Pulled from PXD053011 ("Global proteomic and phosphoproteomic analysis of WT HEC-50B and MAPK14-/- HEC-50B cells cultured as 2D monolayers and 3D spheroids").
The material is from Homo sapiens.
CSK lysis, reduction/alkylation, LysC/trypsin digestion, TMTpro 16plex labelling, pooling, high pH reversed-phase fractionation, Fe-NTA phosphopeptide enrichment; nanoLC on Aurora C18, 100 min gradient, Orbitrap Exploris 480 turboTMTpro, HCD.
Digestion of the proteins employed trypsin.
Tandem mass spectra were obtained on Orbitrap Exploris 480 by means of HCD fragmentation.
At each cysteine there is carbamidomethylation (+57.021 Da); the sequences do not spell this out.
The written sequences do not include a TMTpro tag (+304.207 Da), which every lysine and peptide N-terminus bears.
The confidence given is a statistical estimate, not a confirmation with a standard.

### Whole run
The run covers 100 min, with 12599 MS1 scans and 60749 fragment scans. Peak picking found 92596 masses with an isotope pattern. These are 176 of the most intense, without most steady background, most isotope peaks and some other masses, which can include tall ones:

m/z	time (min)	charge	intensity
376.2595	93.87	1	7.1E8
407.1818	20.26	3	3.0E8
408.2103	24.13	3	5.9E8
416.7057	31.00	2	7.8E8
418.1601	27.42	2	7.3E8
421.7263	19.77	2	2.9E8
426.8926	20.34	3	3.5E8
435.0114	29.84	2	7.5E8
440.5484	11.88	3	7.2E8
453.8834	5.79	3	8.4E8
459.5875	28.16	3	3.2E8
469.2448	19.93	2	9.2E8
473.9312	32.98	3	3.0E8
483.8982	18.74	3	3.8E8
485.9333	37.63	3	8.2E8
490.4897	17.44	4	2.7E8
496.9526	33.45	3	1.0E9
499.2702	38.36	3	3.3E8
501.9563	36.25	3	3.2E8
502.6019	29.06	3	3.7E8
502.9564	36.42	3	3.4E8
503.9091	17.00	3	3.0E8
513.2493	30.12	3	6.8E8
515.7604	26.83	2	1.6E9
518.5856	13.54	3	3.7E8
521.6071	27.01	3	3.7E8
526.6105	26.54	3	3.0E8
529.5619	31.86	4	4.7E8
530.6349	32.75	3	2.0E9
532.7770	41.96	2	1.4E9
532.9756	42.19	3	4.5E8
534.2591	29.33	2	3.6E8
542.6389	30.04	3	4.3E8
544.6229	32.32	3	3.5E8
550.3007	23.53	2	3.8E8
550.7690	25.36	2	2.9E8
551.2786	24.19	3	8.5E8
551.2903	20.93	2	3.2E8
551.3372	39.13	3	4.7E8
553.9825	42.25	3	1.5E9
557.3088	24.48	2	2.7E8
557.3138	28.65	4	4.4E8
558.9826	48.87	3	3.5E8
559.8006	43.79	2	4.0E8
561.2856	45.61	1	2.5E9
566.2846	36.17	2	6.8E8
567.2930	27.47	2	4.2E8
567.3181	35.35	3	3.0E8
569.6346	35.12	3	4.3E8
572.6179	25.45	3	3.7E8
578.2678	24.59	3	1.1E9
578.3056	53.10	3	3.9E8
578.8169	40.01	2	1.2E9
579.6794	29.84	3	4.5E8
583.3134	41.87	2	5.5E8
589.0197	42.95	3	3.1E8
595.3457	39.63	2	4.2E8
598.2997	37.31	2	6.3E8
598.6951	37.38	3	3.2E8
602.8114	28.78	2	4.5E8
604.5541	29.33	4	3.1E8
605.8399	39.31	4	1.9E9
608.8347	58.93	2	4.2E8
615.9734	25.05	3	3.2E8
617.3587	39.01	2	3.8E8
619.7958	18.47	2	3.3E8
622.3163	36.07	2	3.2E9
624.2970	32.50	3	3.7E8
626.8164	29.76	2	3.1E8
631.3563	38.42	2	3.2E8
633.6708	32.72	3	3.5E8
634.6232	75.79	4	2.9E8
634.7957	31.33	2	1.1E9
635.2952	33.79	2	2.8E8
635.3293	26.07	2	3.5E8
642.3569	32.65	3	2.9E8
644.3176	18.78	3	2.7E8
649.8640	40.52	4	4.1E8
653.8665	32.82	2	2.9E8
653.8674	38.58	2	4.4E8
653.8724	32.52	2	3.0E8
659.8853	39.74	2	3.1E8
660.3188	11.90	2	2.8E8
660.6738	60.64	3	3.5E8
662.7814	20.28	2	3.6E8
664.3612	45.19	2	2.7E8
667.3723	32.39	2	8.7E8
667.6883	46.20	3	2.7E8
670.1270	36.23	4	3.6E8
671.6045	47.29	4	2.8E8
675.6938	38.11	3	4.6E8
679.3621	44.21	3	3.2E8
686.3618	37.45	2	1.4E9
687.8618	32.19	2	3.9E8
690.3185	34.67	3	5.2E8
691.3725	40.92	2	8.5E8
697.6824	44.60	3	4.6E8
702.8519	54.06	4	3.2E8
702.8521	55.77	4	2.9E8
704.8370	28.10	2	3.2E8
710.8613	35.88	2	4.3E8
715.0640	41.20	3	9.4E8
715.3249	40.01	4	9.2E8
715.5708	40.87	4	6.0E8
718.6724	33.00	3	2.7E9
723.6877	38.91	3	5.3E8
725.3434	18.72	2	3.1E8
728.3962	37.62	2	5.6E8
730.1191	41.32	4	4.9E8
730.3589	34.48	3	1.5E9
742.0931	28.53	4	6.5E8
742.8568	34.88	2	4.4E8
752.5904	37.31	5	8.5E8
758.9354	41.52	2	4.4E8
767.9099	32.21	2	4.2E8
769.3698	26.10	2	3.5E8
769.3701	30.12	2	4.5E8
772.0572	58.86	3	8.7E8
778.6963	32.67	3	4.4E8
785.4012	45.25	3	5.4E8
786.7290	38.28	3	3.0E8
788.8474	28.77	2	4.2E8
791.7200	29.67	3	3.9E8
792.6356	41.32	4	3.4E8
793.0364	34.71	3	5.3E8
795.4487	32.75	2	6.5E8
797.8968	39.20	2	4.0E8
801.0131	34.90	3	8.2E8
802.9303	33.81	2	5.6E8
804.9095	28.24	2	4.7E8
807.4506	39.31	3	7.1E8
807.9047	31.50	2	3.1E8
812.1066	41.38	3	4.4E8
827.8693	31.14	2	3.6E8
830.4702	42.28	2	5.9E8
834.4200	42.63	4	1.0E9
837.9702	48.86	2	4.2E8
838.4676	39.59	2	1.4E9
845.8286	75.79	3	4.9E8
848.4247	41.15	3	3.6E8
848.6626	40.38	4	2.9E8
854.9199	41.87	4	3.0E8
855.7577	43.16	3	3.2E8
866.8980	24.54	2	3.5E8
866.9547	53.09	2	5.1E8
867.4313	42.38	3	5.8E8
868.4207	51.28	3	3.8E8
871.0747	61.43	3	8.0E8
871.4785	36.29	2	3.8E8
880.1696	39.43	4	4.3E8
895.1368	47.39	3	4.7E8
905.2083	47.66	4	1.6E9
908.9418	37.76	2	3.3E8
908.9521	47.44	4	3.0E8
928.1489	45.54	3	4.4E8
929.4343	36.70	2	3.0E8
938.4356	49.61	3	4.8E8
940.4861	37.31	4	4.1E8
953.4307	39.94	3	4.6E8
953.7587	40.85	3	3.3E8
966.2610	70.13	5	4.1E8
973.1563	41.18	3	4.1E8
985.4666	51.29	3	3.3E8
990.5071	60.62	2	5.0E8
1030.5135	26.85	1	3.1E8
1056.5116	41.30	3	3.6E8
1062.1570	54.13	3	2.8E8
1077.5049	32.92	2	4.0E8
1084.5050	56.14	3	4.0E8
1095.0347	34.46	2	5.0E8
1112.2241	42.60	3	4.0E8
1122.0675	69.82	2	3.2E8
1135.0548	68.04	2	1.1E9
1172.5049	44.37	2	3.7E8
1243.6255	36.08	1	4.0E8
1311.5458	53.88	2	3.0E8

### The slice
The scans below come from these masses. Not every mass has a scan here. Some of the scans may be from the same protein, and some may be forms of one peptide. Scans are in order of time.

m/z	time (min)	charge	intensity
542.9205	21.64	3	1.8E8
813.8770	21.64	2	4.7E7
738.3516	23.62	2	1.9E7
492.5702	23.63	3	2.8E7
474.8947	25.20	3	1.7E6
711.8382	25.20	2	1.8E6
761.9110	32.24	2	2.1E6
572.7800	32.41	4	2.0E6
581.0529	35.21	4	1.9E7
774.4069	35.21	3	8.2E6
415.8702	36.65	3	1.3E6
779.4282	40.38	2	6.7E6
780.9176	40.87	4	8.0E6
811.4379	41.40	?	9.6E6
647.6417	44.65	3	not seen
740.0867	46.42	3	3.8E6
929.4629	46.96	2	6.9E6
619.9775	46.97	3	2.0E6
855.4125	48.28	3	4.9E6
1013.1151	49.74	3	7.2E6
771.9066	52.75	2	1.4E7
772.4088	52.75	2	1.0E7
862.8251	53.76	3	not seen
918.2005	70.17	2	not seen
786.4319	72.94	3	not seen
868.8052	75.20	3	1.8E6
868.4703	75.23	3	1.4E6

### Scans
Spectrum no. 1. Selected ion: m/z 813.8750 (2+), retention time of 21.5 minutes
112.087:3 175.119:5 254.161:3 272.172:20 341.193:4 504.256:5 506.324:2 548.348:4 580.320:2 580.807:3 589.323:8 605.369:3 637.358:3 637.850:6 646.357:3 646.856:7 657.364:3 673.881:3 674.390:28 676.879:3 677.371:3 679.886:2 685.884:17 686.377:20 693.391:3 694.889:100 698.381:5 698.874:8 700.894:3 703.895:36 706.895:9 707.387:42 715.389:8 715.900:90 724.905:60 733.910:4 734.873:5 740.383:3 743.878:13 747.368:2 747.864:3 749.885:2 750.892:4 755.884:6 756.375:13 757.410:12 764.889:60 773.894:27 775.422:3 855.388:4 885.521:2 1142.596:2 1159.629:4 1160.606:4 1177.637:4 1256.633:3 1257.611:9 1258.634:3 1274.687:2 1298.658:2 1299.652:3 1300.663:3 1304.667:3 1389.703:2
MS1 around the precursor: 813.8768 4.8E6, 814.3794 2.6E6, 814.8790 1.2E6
Candidate: SRGS[+79.9663]PRYS[+79.9663]PR, 99%
Labelled peaks: 175.12: y1; 272.17: y2; 855.39: y6; 548.35: b2; 605.37: b3; 254.16: y2-H2O; 341.19: y3-H3PO4; 504.26: y4-H3PO4; 757.41: y6-H3PO4; 674.39: b4-H3PO4; 1257.61: b8-H3PO4; 764.89: precursor-H3PO4^2; 112.09: Imm-R-NH3

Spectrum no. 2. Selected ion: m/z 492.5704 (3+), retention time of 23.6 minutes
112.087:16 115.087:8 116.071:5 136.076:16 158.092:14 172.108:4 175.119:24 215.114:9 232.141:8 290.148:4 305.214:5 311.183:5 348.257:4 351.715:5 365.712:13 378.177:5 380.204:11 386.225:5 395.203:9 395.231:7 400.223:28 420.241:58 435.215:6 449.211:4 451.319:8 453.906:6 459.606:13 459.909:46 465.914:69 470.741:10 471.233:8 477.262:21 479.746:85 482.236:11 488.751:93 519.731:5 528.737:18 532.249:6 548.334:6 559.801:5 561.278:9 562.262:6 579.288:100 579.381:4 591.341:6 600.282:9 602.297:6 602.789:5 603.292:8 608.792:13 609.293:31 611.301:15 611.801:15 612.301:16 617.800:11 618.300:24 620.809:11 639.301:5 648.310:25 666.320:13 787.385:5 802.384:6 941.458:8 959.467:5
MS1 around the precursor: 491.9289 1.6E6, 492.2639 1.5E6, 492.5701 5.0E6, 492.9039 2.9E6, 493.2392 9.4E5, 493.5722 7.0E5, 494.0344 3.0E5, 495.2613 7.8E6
Candidate: DGPRS[+79.9663]PSYGR, 99%
Labelled peaks: 175.12: y1; 232.14: y2; 395.20: y3; 482.24: y4; 579.29: y5; 290.15: y5^2; 528.74: y9^2; 420.24: b1; 477.26: b2; 365.71: b4^2; 449.21: b5^2; 158.09: y1-NH3; 215.11: y2-NH3; 378.18: y3-NH3; 561.28: y5-H2O; 562.26: y5-NH3; 648.31: y6-H3PO4; 479.75: y9-H3PO4^2; 519.73: y9-H2O^2; 400.22: b5-H3PO4^2; 532.25: b7-H2O^2; 459.91: precursor-H3PO4^3; 311.18: internal GPR; 112.09: Imm-R-NH3; 136.08: Imm-Y; 305.21: cleaved tag

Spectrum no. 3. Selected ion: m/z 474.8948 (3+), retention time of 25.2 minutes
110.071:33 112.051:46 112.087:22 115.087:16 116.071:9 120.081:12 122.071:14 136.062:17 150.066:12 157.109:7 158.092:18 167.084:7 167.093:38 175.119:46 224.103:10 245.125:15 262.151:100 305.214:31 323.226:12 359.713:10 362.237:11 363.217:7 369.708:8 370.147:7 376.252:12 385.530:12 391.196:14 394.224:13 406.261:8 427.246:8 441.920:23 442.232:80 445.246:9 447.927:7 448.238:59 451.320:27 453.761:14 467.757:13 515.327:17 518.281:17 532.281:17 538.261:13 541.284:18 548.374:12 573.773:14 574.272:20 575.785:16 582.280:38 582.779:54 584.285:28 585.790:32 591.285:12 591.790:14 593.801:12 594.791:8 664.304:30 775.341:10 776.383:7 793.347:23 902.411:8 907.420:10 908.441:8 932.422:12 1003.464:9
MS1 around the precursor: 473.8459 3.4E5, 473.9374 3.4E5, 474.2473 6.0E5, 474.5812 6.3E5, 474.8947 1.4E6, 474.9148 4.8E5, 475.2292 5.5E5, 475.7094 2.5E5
Candidate: AREGS[+79.9663]FESR, 99%
Labelled peaks: 175.12: y1; 262.15: y2; 391.20: y3; 538.26: y4; 376.25: b1; 359.71: b4^2; 157.11: y1-H2O; 158.09: y1-NH3; 245.13: y2-NH3; 664.30: y6-H3PO4; 793.35: y7-H3PO4; 515.33: b2-NH3; 394.22: b5-H3PO4^2; 467.76: b6-H3PO4^2; 532.28: b7-H3PO4^2; 442.23: precursor-H3PO4^3; 112.09: Imm-R-NH3; 120.08: Imm-F; 305.21: cleaved tag

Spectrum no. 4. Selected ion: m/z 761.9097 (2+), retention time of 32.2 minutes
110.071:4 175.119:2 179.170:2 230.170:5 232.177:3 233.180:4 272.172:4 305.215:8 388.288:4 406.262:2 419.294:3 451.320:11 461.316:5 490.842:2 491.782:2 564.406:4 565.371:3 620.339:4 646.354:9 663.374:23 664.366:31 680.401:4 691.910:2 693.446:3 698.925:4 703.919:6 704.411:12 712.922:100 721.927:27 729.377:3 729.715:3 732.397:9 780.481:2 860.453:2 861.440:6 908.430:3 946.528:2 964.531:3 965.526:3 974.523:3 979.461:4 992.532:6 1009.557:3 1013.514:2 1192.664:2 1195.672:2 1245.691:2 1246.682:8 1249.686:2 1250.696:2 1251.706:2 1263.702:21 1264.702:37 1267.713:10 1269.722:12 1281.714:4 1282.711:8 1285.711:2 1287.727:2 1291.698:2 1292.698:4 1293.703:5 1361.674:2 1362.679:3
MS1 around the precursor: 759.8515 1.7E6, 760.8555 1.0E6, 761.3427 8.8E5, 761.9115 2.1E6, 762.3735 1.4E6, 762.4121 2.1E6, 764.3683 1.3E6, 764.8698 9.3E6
Candidate: RSDS[+79.9663]ELK, 75%
Labelled peaks: 451.32: y1; 564.41: y2; 693.45: y3; 860.45: y4; 461.32: b1; 663.37: b3; 964.53: y6-H3PO4; 646.35: b3-NH3; 732.40: b4-H3PO4; 861.44: b5-H3PO4; 974.52: b6-H3PO4; 712.92: precursor-H3PO4^2; 305.22: cleaved tag; 965.53: y6-H3PO4 iso1

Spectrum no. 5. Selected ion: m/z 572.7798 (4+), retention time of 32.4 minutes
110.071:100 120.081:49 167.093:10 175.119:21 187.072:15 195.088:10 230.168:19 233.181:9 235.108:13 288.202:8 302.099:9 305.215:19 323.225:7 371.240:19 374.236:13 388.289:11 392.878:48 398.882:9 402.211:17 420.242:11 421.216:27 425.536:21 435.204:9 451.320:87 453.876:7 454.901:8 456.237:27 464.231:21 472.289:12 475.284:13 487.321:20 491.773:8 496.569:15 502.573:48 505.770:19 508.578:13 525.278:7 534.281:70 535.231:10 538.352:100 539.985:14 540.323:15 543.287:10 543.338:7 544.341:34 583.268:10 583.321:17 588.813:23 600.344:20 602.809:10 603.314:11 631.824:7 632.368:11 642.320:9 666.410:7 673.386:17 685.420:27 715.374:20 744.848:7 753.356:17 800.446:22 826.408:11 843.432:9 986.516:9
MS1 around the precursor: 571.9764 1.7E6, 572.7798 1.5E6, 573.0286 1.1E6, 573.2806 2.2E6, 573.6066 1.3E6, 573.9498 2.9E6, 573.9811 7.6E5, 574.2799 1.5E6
Candidate: DRHES[+79.9663]VGHGEDFSK, 99%
Labelled peaks: 451.32: y1; 538.35: y2; 685.42: y3; 800.45: y4; 986.52: y6; 420.24: b1; 583.27: b7^2; 453.88: b9^3; 535.23: b11^3; 631.82: y9-NH3^2; 456.24: b5-H3PO4^2; 505.77: b6-H3PO4^2; 534.28: b7-H3PO4^2; 602.81: b8-H3PO4^2; 753.36: b11-H3PO4^2; 167.09: internal GH-CO; 187.07: internal GE; 195.09: internal GH; 235.11: internal FS; 302.10: internal GED; 110.07: Imm-H; 120.08: Imm-F; 305.22: cleaved tag; 603.31: b8-H3PO4^2 iso1

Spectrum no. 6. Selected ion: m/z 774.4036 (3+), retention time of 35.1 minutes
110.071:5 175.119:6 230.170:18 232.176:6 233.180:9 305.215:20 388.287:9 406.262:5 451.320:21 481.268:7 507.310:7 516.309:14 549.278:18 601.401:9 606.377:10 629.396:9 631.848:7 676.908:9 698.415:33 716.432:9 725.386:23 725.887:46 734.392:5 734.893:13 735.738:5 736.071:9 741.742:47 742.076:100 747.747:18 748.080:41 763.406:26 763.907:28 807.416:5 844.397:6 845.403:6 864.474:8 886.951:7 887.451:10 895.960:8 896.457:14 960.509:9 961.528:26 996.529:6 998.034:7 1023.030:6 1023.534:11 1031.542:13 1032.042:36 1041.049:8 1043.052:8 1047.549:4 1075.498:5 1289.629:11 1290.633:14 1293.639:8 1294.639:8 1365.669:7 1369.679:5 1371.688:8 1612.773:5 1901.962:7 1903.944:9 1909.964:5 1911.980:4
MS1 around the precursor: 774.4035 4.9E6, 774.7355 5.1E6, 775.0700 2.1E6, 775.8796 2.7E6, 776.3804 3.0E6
Candidate: PNIS[+79.9663]PSHSRPPGGSDK, 85%
Labelled peaks: 451.32: y1; 864.47: y6; 961.53: y7; 481.27: y7^2; 763.41: y12^2; 516.31: b2; 629.40: b3; 698.42: b4-H3PO4; 631.85: b9-H3PO4^2; 886.95: b15-H3PO4^2; 601.40: a3; 741.74: precursor-H3PO4^3; 110.07: Imm-H; 305.22: cleaved tag; 742.08: precursor-H3PO4^3 iso1; 763.91: y12^2 iso1; 887.45: b15-H3PO4^2 iso1

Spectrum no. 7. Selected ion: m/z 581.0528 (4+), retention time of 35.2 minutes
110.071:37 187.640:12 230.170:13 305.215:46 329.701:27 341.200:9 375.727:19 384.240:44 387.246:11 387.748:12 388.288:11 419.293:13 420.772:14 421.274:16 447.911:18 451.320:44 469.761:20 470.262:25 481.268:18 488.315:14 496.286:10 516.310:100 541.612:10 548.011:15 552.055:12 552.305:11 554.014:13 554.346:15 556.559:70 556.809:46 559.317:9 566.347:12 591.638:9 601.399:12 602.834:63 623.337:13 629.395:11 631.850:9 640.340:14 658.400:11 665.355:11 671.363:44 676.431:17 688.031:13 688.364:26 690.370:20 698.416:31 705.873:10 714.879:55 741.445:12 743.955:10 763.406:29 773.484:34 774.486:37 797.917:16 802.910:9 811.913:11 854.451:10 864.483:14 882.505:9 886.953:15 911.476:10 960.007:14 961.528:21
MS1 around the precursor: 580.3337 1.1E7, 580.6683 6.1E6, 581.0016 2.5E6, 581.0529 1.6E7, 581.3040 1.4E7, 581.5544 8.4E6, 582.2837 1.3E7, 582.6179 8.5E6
The same neutral mass as scan 6, in a different charge state and at about the same time. Shared peaks include scan 6's b2, b3, y1, y7, y7^2 and y12^2.
Candidate: PNIS[+79.9663]PSHSRPPGGSDK, 98%
Labelled peaks: 451.32: y1; 566.35: y2; 961.53: y7; 481.27: y7^2; 559.32: y8^2; 602.83: y9^2; 671.36: y10^2; 447.91: y10^3; 714.88: y11^2; 763.41: y12^2; 516.31: b2; 629.40: b3; 705.87: y11-H2O^2; 797.92: y13-H3PO4^2; 854.45: y14-H3PO4^2; 911.48: y15-H3PO4^2; 698.42: b4-H3PO4; 882.51: b6-H3PO4; 631.85: b9-H3PO4^2; 886.95: b15-H3PO4^2; 488.32: a2; 601.40: a3; 556.56: precursor-H3PO4^4; 110.07: Imm-H; 305.22: cleaved tag; 556.81: precursor-H3PO4^4 iso1

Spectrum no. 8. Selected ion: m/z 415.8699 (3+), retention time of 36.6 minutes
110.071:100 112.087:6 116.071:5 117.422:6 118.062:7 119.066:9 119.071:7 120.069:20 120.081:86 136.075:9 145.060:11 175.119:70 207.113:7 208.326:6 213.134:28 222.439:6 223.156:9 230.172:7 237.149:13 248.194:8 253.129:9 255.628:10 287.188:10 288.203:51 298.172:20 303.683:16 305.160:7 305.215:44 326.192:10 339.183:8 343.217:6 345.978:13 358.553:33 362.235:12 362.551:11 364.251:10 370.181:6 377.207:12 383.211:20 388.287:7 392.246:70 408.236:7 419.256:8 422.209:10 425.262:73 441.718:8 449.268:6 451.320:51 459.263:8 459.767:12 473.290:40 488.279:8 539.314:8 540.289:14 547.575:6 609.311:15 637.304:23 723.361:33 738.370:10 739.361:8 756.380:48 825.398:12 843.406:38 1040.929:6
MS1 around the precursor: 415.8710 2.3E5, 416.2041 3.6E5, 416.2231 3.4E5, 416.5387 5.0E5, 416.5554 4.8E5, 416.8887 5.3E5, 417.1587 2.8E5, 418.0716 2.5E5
Candidate: SFS[+79.9663]DHIR, 99%
Labelled peaks: 175.12: y1; 288.20: y2; 425.26: y3; 213.13: y3^2; 540.29: y4; 392.25: b1; 539.31: b2; 408.24: y3-NH3; 609.31: y5-H3PO4; 305.16: y5-H3PO4^2; 756.38: y6-H3PO4; 723.36: b4-H3PO4; 364.25: a1; 383.21: precursor-H3PO4^3; 110.07: Imm-H; 112.09: Imm-R-NH3; 120.08: Imm-F; 305.22: cleaved tag

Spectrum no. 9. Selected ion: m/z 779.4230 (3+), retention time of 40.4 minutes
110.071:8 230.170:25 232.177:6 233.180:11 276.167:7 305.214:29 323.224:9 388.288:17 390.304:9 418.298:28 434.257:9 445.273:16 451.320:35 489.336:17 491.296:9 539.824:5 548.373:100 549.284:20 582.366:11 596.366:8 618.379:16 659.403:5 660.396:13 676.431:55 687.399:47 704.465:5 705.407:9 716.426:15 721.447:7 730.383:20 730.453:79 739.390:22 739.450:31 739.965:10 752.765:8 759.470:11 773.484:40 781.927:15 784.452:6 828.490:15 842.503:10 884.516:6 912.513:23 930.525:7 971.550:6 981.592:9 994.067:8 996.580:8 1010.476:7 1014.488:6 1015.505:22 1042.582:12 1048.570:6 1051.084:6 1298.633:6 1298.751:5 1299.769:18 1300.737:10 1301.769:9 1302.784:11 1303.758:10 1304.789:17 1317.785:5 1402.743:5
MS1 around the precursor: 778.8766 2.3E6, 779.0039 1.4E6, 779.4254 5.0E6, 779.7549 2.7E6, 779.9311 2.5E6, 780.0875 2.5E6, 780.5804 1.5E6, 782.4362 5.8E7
Candidate: EDKPIQCT[+79.9663]PQK, 99%
Labelled peaks: 451.32: y1; 676.43: y3; 434.26: b1; 549.28: b2; 981.59: b3; 491.30: b3^2; 539.82: b4^2; 596.37: b5^2; 660.40: b6^2; 659.40: y3-NH3; 759.47: y4-H3PO4; 1301.77: b6-H2O; 781.93: b8-H3PO4^2; 305.21: cleaved tag

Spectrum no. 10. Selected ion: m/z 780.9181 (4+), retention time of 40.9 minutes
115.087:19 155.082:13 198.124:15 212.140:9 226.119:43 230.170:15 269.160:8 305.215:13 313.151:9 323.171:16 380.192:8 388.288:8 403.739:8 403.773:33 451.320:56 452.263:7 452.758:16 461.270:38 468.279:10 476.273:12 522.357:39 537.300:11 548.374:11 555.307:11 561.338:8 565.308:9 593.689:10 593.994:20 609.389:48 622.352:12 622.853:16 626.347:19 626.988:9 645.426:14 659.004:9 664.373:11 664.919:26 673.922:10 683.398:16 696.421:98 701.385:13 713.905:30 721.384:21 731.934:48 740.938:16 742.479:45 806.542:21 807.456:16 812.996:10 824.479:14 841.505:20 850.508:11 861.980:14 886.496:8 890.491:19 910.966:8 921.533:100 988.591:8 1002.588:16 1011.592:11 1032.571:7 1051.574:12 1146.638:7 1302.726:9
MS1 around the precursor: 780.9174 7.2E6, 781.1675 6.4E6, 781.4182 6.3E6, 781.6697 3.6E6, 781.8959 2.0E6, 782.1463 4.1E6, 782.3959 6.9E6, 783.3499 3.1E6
Candidate: KS[+79.9663]PSRLS[+79.9663]PAQGPPQPQSSAK, 98%
Labelled peaks: 451.32: y1; 522.36: y2; 609.39: y3; 696.42: y4; 824.48: y5; 921.53: y6; 461.27: y6^2; 1146.64: y8; 622.35: y9^2; 452.76: b2^2; 622.85: b5^2; 910.97: b10^2; 659.00: b12^3; 807.46: y5-NH3; 403.74: y5-H2O^2; 452.26: y6-H2O^2; 1032.57: y7-NH3; 565.31: y8-NH3^2; 806.54: b2-H3PO4; 886.50: b2-H2O; 403.77: b2-H3PO4^2; 713.91: b7-H3PO4^2; 861.98: b10-H3PO4^2; 890.49: b11-H3PO4^2; 1051.57: b14-H3PO4^2; 155.08: internal GP; 198.12: internal PQ-CO; 226.12: internal PQ; 313.15: internal PQS; 323.17: internal PPQ; 380.19: internal QGPP; 305.22: cleaved tag

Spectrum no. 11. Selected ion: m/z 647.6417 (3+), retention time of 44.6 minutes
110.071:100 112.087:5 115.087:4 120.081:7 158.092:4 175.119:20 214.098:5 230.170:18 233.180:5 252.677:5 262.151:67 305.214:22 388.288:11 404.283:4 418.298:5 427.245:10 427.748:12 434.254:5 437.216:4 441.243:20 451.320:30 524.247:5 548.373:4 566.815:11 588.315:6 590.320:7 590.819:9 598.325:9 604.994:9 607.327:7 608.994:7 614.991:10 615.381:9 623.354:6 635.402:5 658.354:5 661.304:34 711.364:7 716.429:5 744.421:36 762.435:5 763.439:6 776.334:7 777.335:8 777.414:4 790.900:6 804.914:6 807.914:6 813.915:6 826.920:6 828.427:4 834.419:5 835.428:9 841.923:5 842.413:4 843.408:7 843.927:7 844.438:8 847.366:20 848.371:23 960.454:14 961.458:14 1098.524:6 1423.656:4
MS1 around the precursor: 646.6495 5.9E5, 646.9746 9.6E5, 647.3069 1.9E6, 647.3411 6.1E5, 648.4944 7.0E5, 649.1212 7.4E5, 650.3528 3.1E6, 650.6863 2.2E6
Candidate: IS[+79.9663]QEHLADHFDSR picked at isotope +2, 99%
Labelled peaks: 175.12: y1; 262.15: y2; 524.25: y4; 661.30: y5; 776.33: y6; 847.37: y7; 960.45: y8; 418.30: b1; 158.09: y1-NH3; 615.38: b3-H3PO4; 744.42: b4-H3PO4; 961.46: b5-H2O; 441.24: b5-H3PO4^2; 590.82: b8-H3PO4^2; 437.22: internal HLAD; 110.07: Imm-H; 112.09: Imm-R-NH3; 120.08: Imm-F; 305.21: cleaved tag; 777.34: y6 iso1; 848.37: y7 iso1

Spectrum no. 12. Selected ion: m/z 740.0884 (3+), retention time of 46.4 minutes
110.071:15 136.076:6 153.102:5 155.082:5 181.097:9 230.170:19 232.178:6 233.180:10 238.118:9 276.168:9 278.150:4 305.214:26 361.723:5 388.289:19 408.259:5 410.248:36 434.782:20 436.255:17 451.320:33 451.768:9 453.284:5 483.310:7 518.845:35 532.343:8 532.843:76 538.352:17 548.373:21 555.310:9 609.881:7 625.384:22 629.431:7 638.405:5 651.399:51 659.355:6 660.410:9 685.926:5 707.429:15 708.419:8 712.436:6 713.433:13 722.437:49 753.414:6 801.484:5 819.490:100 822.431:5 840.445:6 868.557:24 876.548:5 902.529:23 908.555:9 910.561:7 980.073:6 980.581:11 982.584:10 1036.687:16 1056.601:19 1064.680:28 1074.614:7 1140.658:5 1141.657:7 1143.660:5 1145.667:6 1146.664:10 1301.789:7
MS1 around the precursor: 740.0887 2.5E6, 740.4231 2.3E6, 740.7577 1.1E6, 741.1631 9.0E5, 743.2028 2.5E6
Candidate: MKPVPGT[+79.9663]PPSSK, 99%
Labelled peaks: 451.32: y1; 538.35: y2; 625.38: y3; 722.44: y4; 361.72: y4^2; 819.49: y5; 410.25: y5^2; 436.26: b1; 868.56: b2; 434.78: b2^2; 483.31: b3^2; 1064.68: b4; 532.84: b4^2; 609.88: b6^2; 801.48: y5-H2O; 902.53: y6-H3PO4; 451.77: y6-H3PO4^2; 1056.60: y8-H3PO4; 1301.79: b7-H3PO4; 651.40: b7-H3PO4^2; 408.26: a1; 1036.69: a4; 707.43: precursor-H3PO4^3; 155.08: internal PG; 629.43: internal KPV; 305.21: cleaved tag

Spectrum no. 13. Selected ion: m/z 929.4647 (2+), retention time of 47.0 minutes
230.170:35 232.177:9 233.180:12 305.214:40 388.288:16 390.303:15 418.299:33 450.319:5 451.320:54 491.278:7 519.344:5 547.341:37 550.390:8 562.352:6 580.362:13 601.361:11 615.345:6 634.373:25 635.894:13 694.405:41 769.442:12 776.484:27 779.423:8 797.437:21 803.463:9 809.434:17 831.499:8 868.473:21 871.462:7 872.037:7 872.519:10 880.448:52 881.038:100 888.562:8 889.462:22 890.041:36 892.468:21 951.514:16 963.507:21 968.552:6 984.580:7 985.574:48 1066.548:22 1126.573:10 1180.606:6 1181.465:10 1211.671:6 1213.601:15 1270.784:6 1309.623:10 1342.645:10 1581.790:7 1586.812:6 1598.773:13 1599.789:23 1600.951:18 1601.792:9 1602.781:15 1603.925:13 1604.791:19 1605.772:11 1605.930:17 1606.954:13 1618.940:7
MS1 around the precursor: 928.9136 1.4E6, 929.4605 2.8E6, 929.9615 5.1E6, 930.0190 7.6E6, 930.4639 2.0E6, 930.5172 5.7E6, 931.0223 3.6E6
Candidate: LESYAT[+79.9663]DNEK, 99%
Labelled peaks: 451.32: y1; 580.36: y2; 694.41: y3; 809.43: y4; 418.30: b1; 547.34: b2; 634.37: b3; 797.44: b4; 868.47: b5; 562.35: y2-H2O; 892.47: y5-H3PO4; 963.51: y6-H3PO4; 1126.57: y7-H3PO4; 1213.60: y8-H3PO4; 1342.65: y9-H3PO4; 779.42: b4-H2O; 951.51: b6-H3PO4; 1066.55: b7-H3PO4; 1309.62: b9-H3PO4; 390.30: a1; 519.34: a2; 769.44: a4; 305.21: cleaved tag

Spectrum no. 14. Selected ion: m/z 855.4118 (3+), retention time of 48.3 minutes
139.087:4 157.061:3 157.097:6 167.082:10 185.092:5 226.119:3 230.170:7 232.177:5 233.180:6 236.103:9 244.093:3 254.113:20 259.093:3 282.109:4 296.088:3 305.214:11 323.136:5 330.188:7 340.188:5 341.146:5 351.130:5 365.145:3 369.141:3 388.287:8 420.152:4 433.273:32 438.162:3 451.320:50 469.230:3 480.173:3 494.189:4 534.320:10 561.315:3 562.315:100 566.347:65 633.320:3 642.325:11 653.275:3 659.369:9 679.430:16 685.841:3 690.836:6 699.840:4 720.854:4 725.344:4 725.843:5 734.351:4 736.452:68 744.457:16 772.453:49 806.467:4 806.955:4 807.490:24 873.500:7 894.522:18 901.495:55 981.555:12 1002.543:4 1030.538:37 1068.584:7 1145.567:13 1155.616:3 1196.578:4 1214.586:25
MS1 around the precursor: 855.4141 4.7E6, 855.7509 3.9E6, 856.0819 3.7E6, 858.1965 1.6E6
Candidate: QEPLEEDS[+79.9663]PSSSSAGLDK, 98%
Labelled peaks: 451.32: y1; 566.35: y2; 679.43: y3; 736.45: y4; 807.49: y5; 894.52: y6; 981.56: y7; 1068.58: y8; 1155.62: y9; 433.27: b1; 562.32: b2; 659.37: b3; 772.45: b4; 901.50: b5; 1030.54: b6; 1145.57: b7; 1214.59: b8-H3PO4; 534.32: a2; 744.46: a4; 873.50: a5; 1002.54: a6; 157.10: internal PS-CO; 167.08: internal PS-H2O; 185.09: internal PS; 259.09: internal EE; 340.19: internal EPL; 469.23: internal EPLE; 305.21: cleaved tag

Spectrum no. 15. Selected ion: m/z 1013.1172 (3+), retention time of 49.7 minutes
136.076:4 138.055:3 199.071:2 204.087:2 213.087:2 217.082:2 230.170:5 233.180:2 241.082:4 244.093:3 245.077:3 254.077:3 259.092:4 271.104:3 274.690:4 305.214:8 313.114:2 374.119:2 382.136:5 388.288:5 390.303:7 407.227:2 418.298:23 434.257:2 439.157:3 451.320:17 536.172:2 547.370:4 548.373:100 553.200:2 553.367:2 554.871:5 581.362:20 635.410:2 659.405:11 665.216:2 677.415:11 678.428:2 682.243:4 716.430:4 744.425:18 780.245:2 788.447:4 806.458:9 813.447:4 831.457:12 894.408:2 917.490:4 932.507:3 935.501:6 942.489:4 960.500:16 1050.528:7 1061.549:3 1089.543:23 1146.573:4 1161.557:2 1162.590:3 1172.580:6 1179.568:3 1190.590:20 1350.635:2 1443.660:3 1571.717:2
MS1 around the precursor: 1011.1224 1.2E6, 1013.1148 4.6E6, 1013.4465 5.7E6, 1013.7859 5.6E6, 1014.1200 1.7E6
Candidate: IYYSEETSS[+79.9663]DQGNEDEEEPK, 70% or IYYSEETS[+79.9663]SDQGNEDEEEPK, 25%
Localization is not certain.
Labelled peaks (first sequence): 451.32: y1; 548.37: y2; 274.69: y2^2; 677.42: y3; 806.46: y4; 935.50: y5; 1050.53: y6; 1179.57: y7; 1350.64: y9; 418.30: b1; 581.36: b2; 744.43: b3; 831.46: b4; 960.50: b5; 1089.54: b6; 1190.59: b7; 659.41: y3-H2O; 788.45: y4-H2O; 917.49: y5-H2O; 1161.56: y7-H2O; 813.45: b4-H2O; 942.49: b5-H2O; 1172.58: b7-H2O; 390.30: a1; 553.37: a2; 716.43: a3; 932.51: a5; 1061.55: a6; 1162.59: a7; 199.07: internal SE-H2O; 217.08: internal SE; 241.08: internal EE-H2O; 244.09: internal DQ; 245.08: internal ED; 259.09: internal EE; 374.12: internal EDE; 136.08: Imm-Y; 305.21: cleaved tag

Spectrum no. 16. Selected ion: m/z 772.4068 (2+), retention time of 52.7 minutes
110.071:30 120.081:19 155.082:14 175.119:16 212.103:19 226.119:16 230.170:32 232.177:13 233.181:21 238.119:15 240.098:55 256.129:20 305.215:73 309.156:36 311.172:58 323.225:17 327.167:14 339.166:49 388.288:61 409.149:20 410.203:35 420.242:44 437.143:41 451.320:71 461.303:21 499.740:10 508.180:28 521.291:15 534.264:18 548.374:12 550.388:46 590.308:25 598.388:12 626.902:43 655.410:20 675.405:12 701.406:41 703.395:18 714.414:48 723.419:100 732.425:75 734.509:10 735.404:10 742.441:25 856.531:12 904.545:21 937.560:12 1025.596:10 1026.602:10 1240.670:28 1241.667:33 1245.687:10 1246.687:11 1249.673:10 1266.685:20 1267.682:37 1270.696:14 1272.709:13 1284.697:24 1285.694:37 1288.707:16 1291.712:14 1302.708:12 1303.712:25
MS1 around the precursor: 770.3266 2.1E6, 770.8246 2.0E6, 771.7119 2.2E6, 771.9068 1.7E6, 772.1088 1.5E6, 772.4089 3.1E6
Candidate: DTS[+79.9663]LSGFK picked at isotope +1, 90%
Labelled peaks: 451.32: y1; 598.39: y2; 655.41: y3; 742.44: y4; 420.24: b1; 521.29: b2; 1025.60: y7-H3PO4; 590.31: b3-H3PO4; 703.40: b4-H3PO4; 120.08: Imm-F; 305.22: cleaved tag; 1026.60: y7-H3PO4 iso1

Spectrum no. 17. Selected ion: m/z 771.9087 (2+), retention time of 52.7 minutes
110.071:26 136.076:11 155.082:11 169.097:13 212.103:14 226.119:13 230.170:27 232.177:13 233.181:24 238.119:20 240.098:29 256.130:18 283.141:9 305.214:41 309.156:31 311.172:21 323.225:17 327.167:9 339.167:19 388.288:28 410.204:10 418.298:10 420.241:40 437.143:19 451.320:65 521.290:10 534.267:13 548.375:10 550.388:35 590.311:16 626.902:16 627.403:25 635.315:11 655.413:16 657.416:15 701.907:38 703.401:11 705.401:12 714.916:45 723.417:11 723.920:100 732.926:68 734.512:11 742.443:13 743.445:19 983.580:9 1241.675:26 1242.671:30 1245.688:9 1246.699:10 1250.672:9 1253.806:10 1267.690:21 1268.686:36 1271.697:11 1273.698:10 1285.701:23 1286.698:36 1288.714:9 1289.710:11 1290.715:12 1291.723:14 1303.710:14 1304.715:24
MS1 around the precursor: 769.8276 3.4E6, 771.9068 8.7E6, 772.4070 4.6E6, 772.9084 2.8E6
Candidate: DTS[+79.9663]LSGFK, 90%
Labelled peaks: 451.32: y1; 655.41: y3; 742.44: y4; 420.24: b1; 521.29: b2; 590.31: b3-H3PO4; 703.40: b4-H3PO4; 305.21: cleaved tag

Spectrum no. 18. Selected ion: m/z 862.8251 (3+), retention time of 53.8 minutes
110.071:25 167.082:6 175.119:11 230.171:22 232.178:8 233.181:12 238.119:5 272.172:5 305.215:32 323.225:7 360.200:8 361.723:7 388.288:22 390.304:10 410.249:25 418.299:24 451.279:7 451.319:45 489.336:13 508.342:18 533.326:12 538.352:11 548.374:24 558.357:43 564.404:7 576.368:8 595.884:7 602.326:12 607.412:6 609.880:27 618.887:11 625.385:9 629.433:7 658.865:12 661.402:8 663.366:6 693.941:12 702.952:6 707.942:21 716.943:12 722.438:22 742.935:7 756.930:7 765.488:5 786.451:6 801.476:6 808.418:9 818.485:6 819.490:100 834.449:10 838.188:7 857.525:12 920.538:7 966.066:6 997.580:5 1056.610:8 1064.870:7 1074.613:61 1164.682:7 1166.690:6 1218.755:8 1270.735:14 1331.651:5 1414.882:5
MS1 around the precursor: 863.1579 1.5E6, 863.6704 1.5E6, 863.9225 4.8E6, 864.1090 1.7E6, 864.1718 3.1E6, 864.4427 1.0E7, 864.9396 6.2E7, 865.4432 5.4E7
Compared with scan 12, the neutral mass is about 368.21 Da heavier. The peaks in common include scan 12's y1, y2, y3, y4, y4^2, y5 and y5^2.
Candidate: LAS[+79.9663]PMKPVPGTPPSSK, 99%
Labelled peaks: 451.32: y1; 538.35: y2; 625.39: y3; 722.44: y4; 361.72: y4^2; 819.49: y5; 410.25: y5^2; 920.54: y6; 1074.61: y8; 1270.74: y10; 966.07: y13^2; 418.30: b1; 489.34: b2; 658.87: b6^2; 756.93: b8^2; 801.48: y5-H2O; 1056.61: y8-H2O; 558.36: b3-H3PO4; 786.45: b5-H3PO4; 1218.76: b6-H3PO4; 609.88: b6-H3PO4^2; 1414.88: b8-H3PO4; 707.94: b8-H3PO4^2; 390.30: a1; 629.43: internal KPV; 661.40: internal PMK; 857.53: internal PMKPV; 305.22: cleaved tag

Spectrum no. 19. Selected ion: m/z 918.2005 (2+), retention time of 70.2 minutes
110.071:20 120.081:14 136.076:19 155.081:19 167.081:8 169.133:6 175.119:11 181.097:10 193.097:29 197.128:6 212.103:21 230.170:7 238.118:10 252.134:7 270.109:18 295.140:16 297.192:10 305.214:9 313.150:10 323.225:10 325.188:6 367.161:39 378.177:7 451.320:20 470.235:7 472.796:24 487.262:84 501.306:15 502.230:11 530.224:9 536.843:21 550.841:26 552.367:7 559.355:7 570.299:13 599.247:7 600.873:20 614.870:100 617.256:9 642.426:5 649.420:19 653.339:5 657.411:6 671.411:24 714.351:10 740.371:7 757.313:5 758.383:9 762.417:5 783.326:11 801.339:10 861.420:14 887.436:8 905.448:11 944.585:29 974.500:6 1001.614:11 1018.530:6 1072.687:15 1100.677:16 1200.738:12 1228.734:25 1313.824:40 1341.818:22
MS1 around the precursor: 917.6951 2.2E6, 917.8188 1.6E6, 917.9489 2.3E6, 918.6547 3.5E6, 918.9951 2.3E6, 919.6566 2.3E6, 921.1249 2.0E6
Candidate: no confident match

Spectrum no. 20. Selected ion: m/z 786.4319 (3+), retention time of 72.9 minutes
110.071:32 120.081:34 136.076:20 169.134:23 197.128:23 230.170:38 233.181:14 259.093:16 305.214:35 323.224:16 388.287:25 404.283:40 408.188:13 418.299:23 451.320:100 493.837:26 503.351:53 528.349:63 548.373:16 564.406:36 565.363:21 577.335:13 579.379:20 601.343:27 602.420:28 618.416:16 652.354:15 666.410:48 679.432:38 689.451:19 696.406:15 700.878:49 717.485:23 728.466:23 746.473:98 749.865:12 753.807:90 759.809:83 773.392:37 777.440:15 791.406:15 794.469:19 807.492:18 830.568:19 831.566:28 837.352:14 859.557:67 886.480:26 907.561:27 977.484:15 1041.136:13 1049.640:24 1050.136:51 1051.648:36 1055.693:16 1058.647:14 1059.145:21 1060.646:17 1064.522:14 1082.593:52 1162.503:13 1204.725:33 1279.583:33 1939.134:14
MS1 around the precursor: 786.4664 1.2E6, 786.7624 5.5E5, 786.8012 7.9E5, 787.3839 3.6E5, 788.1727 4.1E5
Candidate: VVVSGLPPSGS[+79.9663]WQDLK, 55% or VVVSGLPPS[+79.9663]GSWQDLK, 45%
Localization is not certain.
Labelled peaks (first sequence): 451.32: y1; 564.41: y2; 679.43: y3; 807.49: y4; 749.87: y10^2; 404.28: b1; 503.35: b2; 602.42: b3; 689.45: b4; 746.47: b5; 859.56: b6; 652.35: y9-H3PO4^2; 700.88: y10-H3PO4^2; 728.47: b5-H2O; 831.57: a6; 305.21: cleaved tag

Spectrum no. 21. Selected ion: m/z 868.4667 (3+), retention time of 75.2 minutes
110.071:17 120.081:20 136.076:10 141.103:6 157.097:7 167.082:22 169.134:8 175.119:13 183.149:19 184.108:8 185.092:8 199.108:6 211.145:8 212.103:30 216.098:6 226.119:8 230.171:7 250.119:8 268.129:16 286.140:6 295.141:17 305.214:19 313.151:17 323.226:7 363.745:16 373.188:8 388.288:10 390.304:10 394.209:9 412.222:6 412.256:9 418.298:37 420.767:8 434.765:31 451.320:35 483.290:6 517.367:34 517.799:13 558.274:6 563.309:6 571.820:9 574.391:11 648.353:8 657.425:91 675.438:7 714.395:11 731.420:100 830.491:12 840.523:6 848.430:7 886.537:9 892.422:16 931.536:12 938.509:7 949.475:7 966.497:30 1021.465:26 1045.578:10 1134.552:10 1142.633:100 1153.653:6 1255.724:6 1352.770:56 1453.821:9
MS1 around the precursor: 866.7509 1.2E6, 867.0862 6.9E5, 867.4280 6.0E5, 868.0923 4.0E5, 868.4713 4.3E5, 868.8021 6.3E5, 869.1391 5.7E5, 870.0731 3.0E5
Candidate: LVGT[+79.9663]PNPSTPLPNTVPQFIAR, 98%
Labelled peaks: 175.12: y1; 731.42: y6; 830.49: y7; 931.54: y8; 1045.58: y9; 1142.63: y10; 571.82: y10^2; 1255.72: y11; 1352.77: y12; 1453.82: y13; 418.30: b1; 517.37: b2; 574.39: b3; 966.50: b6; 714.40: y6-NH3; 563.31: y10-NH3^2; 657.43: b4-H3PO4; 949.48: b6-NH3; 1153.65: b9-H3PO4; 390.30: a1; 938.51: a6; 157.10: internal VG; 167.08: internal PS-H2O; 183.15: internal PL-CO; 184.11: internal PN-CO; 185.09: internal PS; 199.11: internal TP; 211.15: internal PL; 212.10: internal PN; 216.10: internal NT; 226.12: internal PQ; 268.13: internal PST-H2O; 286.14: internal PST; 295.14: internal PNT-H2O; 313.15: internal PNT; 373.19: internal PQF; 412.22: internal PNTV; 120.08: Imm-F; 305.21: cleaved tag

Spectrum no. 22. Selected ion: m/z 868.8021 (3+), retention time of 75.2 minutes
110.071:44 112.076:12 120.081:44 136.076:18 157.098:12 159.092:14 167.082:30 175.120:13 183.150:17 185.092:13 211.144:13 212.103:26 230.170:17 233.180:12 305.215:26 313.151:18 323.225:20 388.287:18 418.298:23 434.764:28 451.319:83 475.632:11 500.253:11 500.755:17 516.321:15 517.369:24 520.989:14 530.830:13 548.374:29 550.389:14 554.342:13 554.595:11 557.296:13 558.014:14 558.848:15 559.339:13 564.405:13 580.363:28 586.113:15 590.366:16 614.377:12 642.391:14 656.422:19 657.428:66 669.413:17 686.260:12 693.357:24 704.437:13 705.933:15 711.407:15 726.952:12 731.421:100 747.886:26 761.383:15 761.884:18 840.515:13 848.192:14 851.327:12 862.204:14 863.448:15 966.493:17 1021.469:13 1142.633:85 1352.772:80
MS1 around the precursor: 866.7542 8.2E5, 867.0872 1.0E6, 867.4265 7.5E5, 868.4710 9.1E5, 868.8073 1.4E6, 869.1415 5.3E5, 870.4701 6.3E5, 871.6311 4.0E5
Candidate: LVGT[+79.9663]PNPSTPLPNTVPQFIAR picked at isotope +1, 90%
Labelled peaks: 175.12: y1; 731.42: y6; 1142.63: y10; 1352.77: y12; 418.30: b1; 517.37: b2; 966.49: b6; 657.43: b4-H3PO4; 313.15: internal PNT; 120.08: Imm-F; 305.22: cleaved tag

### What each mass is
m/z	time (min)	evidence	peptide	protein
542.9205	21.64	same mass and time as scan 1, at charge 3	SRGS[+79.9663]PRYS[+79.9663]PR	SRSF1
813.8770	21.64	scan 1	SRGS[+79.9663]PRYS[+79.9663]PR	SRSF1
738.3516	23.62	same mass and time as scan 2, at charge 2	DGPRS[+79.9663]PSYGR	SRSF1
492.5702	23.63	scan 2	DGPRS[+79.9663]PSYGR	SRSF1
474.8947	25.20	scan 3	AREGS[+79.9663]FESR	PLCG1 (or a close relative)
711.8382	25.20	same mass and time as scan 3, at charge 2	AREGS[+79.9663]FESR	PLCG1 (or a close relative)
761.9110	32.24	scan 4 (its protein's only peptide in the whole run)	RSDS[+79.9663]ELK (uncertain)	UPF3B, if the peptide is right (rests on one peptide)
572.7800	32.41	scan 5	DRHES[+79.9663]VGHGEDFSK	MED1
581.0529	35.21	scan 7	PNIS[+79.9663]PSHSRPPGGSDK	MED1
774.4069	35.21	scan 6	PNIS[+79.9663]PSHSRPPGGSDK	MED1
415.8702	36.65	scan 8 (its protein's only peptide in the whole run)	SFS[+79.9663]DHIR	DLC1 (rests on one peptide)
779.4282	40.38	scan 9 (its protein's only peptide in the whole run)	EDKPIQCT[+79.9663]PQK	TUT7 (rests on one peptide)
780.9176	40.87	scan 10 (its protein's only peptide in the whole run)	KS[+79.9663]PSRLS[+79.9663]PAQGPPQPQSSAK	WDR91 (rests on one peptide)
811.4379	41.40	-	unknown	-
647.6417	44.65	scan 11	IS[+79.9663]QEHLADHFDSR picked at isotope +2	PLCG1 (or a close relative)
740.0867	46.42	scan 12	MKPVPGT[+79.9663]PPSSK	MED1
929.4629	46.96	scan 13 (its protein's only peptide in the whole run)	LESYAT[+79.9663]DNEK	UPF3B (rests on one peptide)
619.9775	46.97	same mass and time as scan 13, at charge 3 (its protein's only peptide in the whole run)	LESYAT[+79.9663]DNEK	UPF3B (rests on one peptide)
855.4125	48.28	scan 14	QEPLEEDS[+79.9663]PSSSSAGLDK	FOSL2
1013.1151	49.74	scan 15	IYYSEETSS[+79.9663]DQGNEDEEEPK (site uncertain)	PLCG1 (or a close relative)
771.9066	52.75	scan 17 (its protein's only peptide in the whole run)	DTS[+79.9663]LSGFK	SLC12A7 (rests on one peptide)
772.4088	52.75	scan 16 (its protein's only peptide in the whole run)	DTS[+79.9663]LSGFK picked at isotope +1	SLC12A7 (rests on one peptide)
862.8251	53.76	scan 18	LAS[+79.9663]PMKPVPGTPPSSK	MED1
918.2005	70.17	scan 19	unknown	-
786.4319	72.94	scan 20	VVVSGLPPSGS[+79.9663]WQDLK (site uncertain)	SRSF1
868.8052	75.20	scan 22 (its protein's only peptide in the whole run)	LVGT[+79.9663]PNPSTPLPNTVPQFIAR picked at isotope +1	RBPMS (rests on one peptide)
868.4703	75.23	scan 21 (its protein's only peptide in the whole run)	LVGT[+79.9663]PNPSTPLPNTVPQFIAR	RBPMS (rests on one peptide)

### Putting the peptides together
- Scans 1, 2 and 20: 3 peptides of Serine/arginine-rich splicing factor 1 (SRSF1, Q07955). These scans cover residues 123-138, 195-204 and 231-240 of its 248 residues.
- Scans 3, 11 and 15: 3 peptides of Isoform 2 of 1-phosphatidylinositol 4,5-bisphosphate phosphodiesterase gamma-1 (PLCG1, P19174-2). These scans cover residues 517-536, 1245-1253 and 1263-1275 of its 1291 residues. Each could also come from a close relative.
- Scans 5, 6, 7, 12 and 18: 4 peptides of Mediator of RNA polymerase II transcription subunit 1 (MED1, Q15648). These scans cover residues 584-597 and 1189-1220 of its 1581 residues.